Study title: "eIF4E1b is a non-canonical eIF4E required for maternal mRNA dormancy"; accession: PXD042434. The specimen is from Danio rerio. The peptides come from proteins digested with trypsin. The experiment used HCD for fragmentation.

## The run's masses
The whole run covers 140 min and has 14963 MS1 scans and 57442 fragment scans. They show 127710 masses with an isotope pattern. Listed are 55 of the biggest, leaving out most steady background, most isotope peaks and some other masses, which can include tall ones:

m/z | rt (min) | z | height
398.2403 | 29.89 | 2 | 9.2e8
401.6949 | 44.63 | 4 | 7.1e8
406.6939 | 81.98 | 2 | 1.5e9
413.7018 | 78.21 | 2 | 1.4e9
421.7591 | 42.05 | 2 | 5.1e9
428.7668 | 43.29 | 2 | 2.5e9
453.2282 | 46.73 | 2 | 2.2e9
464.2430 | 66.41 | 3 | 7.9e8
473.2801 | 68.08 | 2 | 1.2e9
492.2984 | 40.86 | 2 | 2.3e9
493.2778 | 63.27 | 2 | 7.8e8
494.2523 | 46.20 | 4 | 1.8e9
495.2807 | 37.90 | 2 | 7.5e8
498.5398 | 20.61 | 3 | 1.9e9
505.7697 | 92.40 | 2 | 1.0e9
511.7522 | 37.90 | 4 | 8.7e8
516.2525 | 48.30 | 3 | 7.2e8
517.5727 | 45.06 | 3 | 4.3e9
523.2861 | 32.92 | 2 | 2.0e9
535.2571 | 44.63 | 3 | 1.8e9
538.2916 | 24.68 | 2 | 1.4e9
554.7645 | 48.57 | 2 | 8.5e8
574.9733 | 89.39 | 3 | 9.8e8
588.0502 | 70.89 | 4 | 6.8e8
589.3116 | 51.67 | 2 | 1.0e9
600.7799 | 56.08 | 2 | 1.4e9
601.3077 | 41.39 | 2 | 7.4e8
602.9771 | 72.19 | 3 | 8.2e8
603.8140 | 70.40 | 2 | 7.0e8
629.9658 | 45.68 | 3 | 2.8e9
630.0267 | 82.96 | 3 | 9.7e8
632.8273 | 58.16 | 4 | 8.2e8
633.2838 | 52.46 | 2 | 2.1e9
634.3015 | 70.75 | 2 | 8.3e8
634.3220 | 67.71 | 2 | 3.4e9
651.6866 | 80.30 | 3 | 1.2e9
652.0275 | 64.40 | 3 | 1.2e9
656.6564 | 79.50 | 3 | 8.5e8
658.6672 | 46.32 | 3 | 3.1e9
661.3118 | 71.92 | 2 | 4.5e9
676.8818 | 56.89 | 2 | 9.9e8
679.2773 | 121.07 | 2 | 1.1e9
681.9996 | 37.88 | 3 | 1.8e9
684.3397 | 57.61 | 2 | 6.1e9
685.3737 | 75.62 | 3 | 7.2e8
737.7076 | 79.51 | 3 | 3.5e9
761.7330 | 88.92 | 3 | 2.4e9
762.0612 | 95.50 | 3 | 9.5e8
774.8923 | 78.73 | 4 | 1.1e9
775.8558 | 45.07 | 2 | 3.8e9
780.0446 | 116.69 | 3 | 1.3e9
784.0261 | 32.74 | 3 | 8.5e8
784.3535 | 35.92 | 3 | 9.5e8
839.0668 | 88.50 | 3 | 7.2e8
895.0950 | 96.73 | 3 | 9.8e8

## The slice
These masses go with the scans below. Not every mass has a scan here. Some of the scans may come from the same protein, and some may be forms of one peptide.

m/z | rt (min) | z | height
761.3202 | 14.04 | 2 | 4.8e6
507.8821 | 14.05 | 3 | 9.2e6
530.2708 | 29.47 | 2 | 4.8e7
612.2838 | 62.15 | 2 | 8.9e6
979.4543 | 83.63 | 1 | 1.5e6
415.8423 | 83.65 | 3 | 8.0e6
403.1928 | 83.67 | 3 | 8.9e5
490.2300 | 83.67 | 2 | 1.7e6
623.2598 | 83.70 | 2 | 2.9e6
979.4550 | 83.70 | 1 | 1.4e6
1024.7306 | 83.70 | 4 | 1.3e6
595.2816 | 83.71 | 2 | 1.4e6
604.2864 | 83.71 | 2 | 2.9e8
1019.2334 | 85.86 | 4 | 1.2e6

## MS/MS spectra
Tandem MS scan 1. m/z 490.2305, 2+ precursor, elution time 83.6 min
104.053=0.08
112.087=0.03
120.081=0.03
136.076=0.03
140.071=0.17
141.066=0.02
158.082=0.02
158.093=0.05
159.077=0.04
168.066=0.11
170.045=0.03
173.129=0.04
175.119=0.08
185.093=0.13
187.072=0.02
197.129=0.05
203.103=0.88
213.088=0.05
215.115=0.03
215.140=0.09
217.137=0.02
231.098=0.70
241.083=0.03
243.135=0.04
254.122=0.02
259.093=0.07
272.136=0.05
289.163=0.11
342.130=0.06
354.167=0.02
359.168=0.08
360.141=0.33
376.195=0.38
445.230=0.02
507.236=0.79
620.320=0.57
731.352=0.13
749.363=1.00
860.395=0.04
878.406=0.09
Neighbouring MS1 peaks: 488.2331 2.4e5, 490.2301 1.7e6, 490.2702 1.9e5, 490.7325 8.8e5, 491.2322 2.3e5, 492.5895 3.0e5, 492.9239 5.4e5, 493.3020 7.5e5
Potential peptides:
- TEEIMSGGR (99%)
Annotation: 104.053 = immonium M, 112.087 = immonium R-NH3, 158.093 = y1-NH3, 175.119 = y1, 203.103 = a2, 213.088 = b2-H2O, 215.115 = y2-NH3, 215.140 = int(EI-CO), 231.098 = b2, 241.083 = int(EE-H2O), 243.135 = int(EI), 254.122 = y5++, 259.093 = int(EE), 272.136 = y3-NH3, 289.163 = y3, 342.130 = b3-H2O, 359.168 = y4-NH3, 360.141 = b3, 376.195 = y4, 507.236 = y5, 620.320 = y6, 731.352 = y7-H2O, 749.363 = y7, 860.395 = y8-H2O, 878.406 = y8

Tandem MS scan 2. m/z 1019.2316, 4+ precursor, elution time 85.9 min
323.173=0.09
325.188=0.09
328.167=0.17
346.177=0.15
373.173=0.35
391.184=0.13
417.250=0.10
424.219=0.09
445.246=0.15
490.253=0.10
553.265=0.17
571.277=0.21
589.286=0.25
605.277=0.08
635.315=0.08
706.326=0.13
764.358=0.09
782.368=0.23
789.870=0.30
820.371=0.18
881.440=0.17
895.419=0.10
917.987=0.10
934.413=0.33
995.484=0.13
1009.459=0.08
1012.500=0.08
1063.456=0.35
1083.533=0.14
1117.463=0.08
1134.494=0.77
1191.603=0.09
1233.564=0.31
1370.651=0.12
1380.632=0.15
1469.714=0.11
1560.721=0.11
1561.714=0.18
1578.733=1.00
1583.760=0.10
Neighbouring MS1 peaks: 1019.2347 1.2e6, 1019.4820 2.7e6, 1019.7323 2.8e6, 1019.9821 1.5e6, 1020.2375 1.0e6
Potential peptides:
- TTSTPTPPQTAGTEVGGPVQTNGESVPTFTAEINTDDEVK (90%)
Annotation: 323.173 = int(PPQ), 325.188 = int(PVQ), 328.167 = int(PTF-H2O), 346.177 = int(PTF), 373.173 = b4-H2O, 391.184 = b4, 424.219 = int(TPPQ), 445.246 = int(VPTF), 490.253 = y4, 571.277 = b6-H2O, 589.286 = b6, 605.277 = y5, 706.326 = y6, 820.371 = y7, 995.484 = b10-NH3, 1012.500 = b10, 1083.533 = b11, 1370.651 = b14, 1469.714 = b15, 1583.760 = b17

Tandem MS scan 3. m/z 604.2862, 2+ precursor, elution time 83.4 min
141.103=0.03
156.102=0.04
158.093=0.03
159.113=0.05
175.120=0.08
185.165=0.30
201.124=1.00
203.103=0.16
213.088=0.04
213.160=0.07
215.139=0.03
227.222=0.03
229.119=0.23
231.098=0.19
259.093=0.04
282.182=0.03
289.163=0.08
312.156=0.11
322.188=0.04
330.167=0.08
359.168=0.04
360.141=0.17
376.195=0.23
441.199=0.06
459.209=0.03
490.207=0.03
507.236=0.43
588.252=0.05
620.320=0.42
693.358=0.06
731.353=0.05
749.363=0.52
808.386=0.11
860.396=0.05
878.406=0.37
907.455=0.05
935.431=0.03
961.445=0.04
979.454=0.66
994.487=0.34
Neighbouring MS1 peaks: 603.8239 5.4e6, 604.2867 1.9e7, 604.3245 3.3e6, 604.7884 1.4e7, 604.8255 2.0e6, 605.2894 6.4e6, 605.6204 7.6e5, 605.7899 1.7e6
Relative to scan 1, the neutral mass is about 228.11 Da heavier. The peaks in common include scan 1's y1, y3, y4, y5, y6, y7 and y8. Shifted by that mass: scan 1's b2 to 459.209 (b4 here), b3 to 588.252 (b5 here).
Potential peptides:
- DITEEIMSGGR (99%)
Annotation: 158.093 = y1-NH3, 175.120 = y1, 201.124 = a2, 203.103 = int(TE-CO), 213.088 = int(TE-H2O), 215.139 = int(IT), 229.119 = b2, 231.098 = int(TE), 259.093 = int(EE), 289.163 = y3, 312.156 = b3-H2O, 330.167 = b3, 359.168 = y4-NH3, 360.141 = int(TEE), 376.195 = y4, 441.199 = b4-H2O, 459.209 = b4, 490.207 = y5-NH3, 507.236 = y5, 588.252 = b5, 620.320 = y6, 731.353 = y7-H2O, 749.363 = y7, 860.396 = y8-H2O, 878.406 = y8, 961.445 = y9-H2O, 979.454 = y9
Probable co-eluting peptide: VISVDELEFR/2 at m/z 603.82, with 213.160 = b2, 322.188 = y2, 693.358 = y5, 808.386 = y6, 907.455 = y7, 994.487 = y8

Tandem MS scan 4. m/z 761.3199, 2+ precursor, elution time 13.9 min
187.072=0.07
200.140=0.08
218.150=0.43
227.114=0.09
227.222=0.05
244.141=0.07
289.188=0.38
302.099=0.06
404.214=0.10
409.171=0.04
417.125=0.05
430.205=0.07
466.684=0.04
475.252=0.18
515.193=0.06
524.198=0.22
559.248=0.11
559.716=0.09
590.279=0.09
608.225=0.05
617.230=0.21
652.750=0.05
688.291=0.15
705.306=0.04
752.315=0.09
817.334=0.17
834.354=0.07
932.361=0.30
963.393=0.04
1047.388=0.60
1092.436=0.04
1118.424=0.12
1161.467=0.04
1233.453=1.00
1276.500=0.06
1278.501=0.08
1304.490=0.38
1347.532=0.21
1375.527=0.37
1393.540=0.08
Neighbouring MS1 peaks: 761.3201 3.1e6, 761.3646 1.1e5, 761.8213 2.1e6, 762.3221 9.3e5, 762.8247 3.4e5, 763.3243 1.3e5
Potential peptides:
- SRGEEEEDDADAAK (99%)
Annotation: 187.072 = int(GE), 200.140 = y2-H2O, 218.150 = y2, 227.114 = b2-NH3, 244.141 = b2, 289.188 = y3, 302.099 = int(DDA), 404.214 = y4, 409.171 = b7++, 417.125 = int(DDAD), 430.205 = b4, 466.684 = b8++, 475.252 = y5, 515.193 = b9-H2O++, 524.198 = b9++, 559.248 = b5, 559.716 = b10++, 590.279 = y6, 608.225 = b11-H2O++, 617.230 = b11++, 652.750 = b12++, 688.291 = b6, 705.306 = y7, 752.315 = parent-H2O++, 817.334 = b7, 834.354 = y8, 932.361 = b8, 963.393 = y9, 1047.388 = b9, 1092.436 = y10, 1118.424 = b10, 1233.453 = b11, 1276.500 = a12, 1278.501 = y12, 1304.490 = b12, 1347.532 = a13, 1375.527 = b13

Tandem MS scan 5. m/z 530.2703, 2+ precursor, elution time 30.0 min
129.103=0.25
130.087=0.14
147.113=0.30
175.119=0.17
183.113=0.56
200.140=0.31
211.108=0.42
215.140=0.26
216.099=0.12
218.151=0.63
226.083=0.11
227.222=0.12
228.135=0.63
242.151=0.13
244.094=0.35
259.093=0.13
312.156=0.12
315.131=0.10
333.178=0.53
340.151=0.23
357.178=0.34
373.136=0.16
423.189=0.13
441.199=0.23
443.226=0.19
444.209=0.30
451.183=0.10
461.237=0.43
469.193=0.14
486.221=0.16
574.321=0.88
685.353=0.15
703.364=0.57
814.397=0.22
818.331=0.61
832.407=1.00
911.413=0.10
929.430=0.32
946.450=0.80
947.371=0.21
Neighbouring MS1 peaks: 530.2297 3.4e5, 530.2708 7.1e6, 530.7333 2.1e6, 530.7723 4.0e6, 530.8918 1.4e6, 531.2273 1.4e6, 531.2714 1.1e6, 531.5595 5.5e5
Potential peptides:
- LNEELQDAK (99%)
Annotation: 129.103 = y1-H2O, 130.087 = y1-NH3, 147.113 = y1, 200.140 = a2, 211.108 = b2-NH3, 216.099 = int(NE-CO), 218.151 = y2, 226.083 = int(NE-H2O), 228.135 = b2, 242.151 = int(LQ), 244.094 = int(NE), 259.093 = int(EE), 315.131 = int(QDA), 333.178 = y3, 340.151 = b3-NH3, 357.178 = b3, 373.136 = int(NEE), 443.226 = y4-H2O, 444.209 = y4-NH3, 461.237 = y4, 469.193 = b4-NH3, 486.221 = b4, 574.321 = y5, 685.353 = y6-H2O, 703.364 = y6, 814.397 = y7-H2O, 832.407 = y7, 929.430 = y8-NH3, 946.450 = y8

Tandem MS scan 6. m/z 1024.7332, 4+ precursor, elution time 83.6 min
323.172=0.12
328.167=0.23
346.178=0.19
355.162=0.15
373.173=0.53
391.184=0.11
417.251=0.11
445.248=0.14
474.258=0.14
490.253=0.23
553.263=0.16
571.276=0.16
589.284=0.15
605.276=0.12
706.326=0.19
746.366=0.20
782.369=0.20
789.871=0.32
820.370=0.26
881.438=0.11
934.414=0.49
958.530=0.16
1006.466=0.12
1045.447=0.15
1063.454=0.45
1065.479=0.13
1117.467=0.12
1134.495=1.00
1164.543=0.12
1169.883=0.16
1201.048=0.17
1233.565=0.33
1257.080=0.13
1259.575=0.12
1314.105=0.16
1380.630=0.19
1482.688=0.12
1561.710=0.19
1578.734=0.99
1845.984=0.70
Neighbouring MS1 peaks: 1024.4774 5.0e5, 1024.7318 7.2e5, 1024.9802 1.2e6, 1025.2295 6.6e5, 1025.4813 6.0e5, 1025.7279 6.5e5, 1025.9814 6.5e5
Potential peptides:
- TTSTPTPPQTAGTEVGGPVQTNGESVPTFTAEINTDDEVK and a sodium ion in place of a proton (+21.982 Da), position not fixed by the fragments (40%)
Annotation: 323.172 = int(PPQ), 328.167 = int(PTF-H2O), 346.178 = int(PTF), 373.173 = b4-H2O, 391.184 = b4, 445.248 = int(VPTF), 490.253 = y4, 571.276 = b6-H2O, 589.284 = b6, 605.276 = y5, 706.326 = y6, 820.370 = y7, 1257.080 = y23++, 1314.105 = y25++, 1482.688 = y13, 1561.710 = y14-H2O

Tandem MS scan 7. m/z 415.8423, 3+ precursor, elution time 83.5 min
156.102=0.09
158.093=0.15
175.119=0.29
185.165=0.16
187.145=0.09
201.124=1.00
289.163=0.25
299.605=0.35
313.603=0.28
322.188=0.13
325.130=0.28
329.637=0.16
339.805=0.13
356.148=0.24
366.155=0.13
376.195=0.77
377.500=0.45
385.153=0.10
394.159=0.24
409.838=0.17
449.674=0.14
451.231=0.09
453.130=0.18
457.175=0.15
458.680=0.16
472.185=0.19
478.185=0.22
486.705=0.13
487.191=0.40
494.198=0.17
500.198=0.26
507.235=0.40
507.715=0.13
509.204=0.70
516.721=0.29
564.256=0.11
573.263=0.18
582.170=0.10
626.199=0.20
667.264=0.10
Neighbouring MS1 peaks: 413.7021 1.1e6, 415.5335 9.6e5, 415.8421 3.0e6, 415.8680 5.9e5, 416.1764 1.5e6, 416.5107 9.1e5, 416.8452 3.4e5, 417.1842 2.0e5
Against scan 3, this peptide measures about 37.95 Da heavier. Recurring here: that scan's y1, y3, y4 and y5. Shifted by that mass: that scan's b5 to 626.199.
Potential peptides:
- DITEEIMSGGR plus a calcium ion in place of two protons (+37.947 Da), site not determined (90%)
Annotation: 158.093 = y1-NH3, 175.119 = y1, 201.124 = a2, 289.163 = y3, 339.805 = y9+++, 376.195 = y4, 377.500 = y10+++, 385.153 = y7-H2O++, 394.159 = y7++, 409.838 = parent-H2O+++, 449.674 = y8-H2O++, 458.680 = y8++, 500.198 = y9-H2O++, 507.235 = y5, 509.204 = y9++, 626.199 = b5

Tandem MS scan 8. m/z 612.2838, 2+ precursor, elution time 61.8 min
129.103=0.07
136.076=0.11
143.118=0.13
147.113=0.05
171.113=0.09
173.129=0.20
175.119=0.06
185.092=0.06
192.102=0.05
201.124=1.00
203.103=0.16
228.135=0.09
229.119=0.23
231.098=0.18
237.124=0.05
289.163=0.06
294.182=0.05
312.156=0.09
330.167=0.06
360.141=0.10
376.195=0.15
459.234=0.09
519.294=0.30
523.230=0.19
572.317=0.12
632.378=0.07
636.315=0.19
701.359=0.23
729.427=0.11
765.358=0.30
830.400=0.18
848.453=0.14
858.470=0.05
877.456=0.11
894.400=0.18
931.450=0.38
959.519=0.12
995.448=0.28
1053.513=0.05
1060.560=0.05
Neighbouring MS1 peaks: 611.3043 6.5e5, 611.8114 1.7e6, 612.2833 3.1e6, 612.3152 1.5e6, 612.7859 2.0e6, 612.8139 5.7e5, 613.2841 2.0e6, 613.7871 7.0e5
Relative to scan 3, the neutral mass is about 16.00 Da heavier. Recurring here: scan 3's b2, b3, y1, y3 and y4. Moved by the same mass: that scan's y5 to 523.230, y6 to 636.315, y7 to 765.358, y8 to 894.400, y9 to 995.448.
Potential peptides:
- DITEEIM[+15.9949]SGGR (99%)
Annotation: 175.119 = y1, 201.124 = a2, 203.103 = int(TE-CO), 229.119 = b2, 231.098 = int(TE), 289.163 = y3, 312.156 = b3-H2O, 330.167 = b3, 360.141 = int(TEE), 376.195 = y4, 459.234 = y5-CH4SO, 523.230 = y5, 572.317 = y6-CH4SO, 636.315 = y6, 701.359 = y7-CH4SO, 765.358 = y7, 830.400 = y8-CH4SO, 894.400 = y8, 931.450 = y9-CH4SO, 995.448 = y9
Probable co-eluting peptide: VAGM[+15.9949]SELPGAFK/2 at m/z 611.81, with 147.113 = y1, 171.113 = b2, 228.135 = b3, 294.182 = y2, 519.294 = y5, 632.378 = y6, 848.453 = y8

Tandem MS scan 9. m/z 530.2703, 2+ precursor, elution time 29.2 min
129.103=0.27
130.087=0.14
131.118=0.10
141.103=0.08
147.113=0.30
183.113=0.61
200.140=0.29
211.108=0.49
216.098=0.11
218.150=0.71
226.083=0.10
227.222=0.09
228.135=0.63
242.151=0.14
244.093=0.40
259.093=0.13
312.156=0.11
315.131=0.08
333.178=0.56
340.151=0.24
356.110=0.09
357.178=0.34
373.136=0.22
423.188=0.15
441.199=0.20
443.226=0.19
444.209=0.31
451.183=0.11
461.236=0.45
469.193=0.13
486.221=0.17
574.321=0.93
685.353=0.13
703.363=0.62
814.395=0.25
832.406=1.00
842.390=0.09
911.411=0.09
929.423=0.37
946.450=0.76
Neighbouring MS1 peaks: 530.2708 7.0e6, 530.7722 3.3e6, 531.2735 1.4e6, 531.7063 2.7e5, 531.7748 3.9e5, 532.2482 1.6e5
Same precursor as scan 5. Shared peaks include scan 5's y1, y2, y3, y4, y5, y6, y7 and y8.
Potential peptides:
- LNEELQDAK (99%)
Annotation: 129.103 = y1-H2O, 130.087 = y1-NH3, 147.113 = y1, 200.140 = a2, 211.108 = b2-NH3, 216.098 = int(NE-CO), 218.150 = y2, 226.083 = int(NE-H2O), 228.135 = b2, 242.151 = int(LQ), 244.093 = int(NE), 259.093 = int(EE), 315.131 = int(QDA), 333.178 = y3, 340.151 = b3-NH3, 357.178 = b3, 373.136 = int(NEE), 443.226 = y4-H2O, 444.209 = y4-NH3, 461.236 = y4, 469.193 = b4-NH3, 486.221 = b4, 574.321 = y5, 685.353 = y6-H2O, 703.363 = y6, 814.395 = y7-H2O, 832.406 = y7, 842.390 = b7, 929.423 = y8-NH3, 946.450 = y8

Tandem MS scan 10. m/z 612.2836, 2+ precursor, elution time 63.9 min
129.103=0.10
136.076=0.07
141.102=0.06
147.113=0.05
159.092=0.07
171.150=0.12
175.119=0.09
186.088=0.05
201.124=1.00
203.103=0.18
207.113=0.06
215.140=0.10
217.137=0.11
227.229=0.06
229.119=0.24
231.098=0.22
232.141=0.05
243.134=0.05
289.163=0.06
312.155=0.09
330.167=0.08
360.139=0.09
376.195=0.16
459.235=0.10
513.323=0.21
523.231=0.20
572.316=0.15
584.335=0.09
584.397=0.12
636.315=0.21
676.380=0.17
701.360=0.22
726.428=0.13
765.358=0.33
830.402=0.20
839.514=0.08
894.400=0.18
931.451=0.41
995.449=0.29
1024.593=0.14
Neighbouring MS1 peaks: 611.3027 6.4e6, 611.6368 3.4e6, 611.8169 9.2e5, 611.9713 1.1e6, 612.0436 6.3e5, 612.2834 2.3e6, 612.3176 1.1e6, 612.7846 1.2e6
The same precursor as scan 8, but 2 min later. Recurring here: that scan's y1, y3, y4, y5, y6, y7, y8 and y9.
Potential peptides:
- DITEEIM[+15.9949]SGGR (99%)
Annotation: 175.119 = y1, 201.124 = a2, 203.103 = int(TE-CO), 215.140 = int(IT), 229.119 = b2, 231.098 = int(TE), 232.141 = y2, 243.134 = int(EI), 289.163 = y3, 312.155 = b3-H2O, 330.167 = b3, 360.139 = int(TEE), 376.195 = y4, 459.235 = y5-CH4SO, 523.231 = y5, 572.316 = y6-CH4SO, 636.315 = y6, 701.360 = y7-CH4SO, 765.358 = y7, 830.402 = y8-CH4SO, 894.400 = y8, 931.451 = y9-CH4SO, 995.449 = y9

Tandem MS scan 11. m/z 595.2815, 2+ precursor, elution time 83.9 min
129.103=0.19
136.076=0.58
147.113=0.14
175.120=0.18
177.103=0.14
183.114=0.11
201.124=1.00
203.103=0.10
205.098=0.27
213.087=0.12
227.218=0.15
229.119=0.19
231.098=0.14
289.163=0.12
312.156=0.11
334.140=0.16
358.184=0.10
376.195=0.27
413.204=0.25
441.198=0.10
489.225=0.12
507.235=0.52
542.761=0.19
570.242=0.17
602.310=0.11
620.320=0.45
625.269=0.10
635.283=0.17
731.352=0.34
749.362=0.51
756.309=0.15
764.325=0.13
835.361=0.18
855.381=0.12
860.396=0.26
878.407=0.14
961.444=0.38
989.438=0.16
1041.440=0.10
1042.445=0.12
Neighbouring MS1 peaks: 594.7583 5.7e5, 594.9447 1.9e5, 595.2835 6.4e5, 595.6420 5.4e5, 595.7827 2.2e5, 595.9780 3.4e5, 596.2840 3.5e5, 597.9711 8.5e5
Compared with scan 3, this peptide measures about 18.01 Da lighter. Shared peaks include scan 3's b2, y1, y3, y4, y5, y6, y7 and y8. Moved by the same mass: scan 3's b3 to 312.156, b4 to 441.198, b5 to 570.242, y9 to 961.444.
Potential peptides:
- DIT[-18.0106]EEIMSGGR (80%)
- DITE[-18.0106]EIMSGGR (5%)
Annotation for the first candidate: 175.120 = y1, 201.124 = a2, 213.087 = int(T[-18.0106]E), 229.119 = b2, 289.163 = y3, 312.156 = b3, 358.184 = y4-H2O, 376.195 = y4, 413.204 = a4, 441.198 = b4, 489.225 = y5-H2O, 507.235 = y5, 570.242 = b5, 602.310 = y6-H2O, 620.320 = y6, 731.352 = y7-H2O, 749.362 = y7, 860.396 = y8-H2O, 878.407 = y8, 961.444 = y9

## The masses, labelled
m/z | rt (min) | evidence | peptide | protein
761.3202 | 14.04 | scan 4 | SRGEEEEDDADAAK | a variant or close relative of eif4g1a
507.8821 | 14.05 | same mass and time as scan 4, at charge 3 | SRGEEEEDDADAAK | a variant or close relative of eif4g1a
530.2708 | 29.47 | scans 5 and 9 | LNEELQDAK | a variant or close relative of eif4g1a
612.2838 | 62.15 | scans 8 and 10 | DITEEIM[+15.9949]SGGR | eif4g1a
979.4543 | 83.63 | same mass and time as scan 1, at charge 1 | TEEIMSGGR | eif4g1a
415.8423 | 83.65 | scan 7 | DITEEIMSGGR and a calcium ion in place of two protons (+37.947 Da), position not fixed by the fragments | eif4g1a
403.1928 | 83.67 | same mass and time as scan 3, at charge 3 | DITEEIMSGGR | eif4g1a
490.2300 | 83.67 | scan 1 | TEEIMSGGR | eif4g1a
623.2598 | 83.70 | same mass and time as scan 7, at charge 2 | DITEEIMSGGR with a calcium ion in place of two protons (+37.947 Da) (unlocalised) | eif4g1a
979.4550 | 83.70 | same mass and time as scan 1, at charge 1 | TEEIMSGGR | eif4g1a
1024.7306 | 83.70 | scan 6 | TTSTPTPPQTAGTEVGGPVQTNGESVPTFTAEINTDDEVK plus a sodium ion in place of a proton (+21.982 Da), site not determined (only a guess) | a variant or close relative of eif4g1a, if the peptide is right
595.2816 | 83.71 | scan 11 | DIT[-18.0106]EEIMSGGR (site uncertain) | eif4g1a
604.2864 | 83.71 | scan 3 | DITEEIMSGGR | eif4g1a
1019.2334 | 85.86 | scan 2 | TTSTPTPPQTAGTEVGGPVQTNGESVPTFTAEINTDDEVK | a variant or close relative of eif4g1a

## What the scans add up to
- Scans 1, 2, 3, 4, 5, 7, 8, 9, 10 and 11: 5 peptides of Eukaryotic translation initiation factor 4 gamma 1a isoform X1 (eif4g1a, A0A8M3B020) or of its close relatives. Scan 6 may belong here too.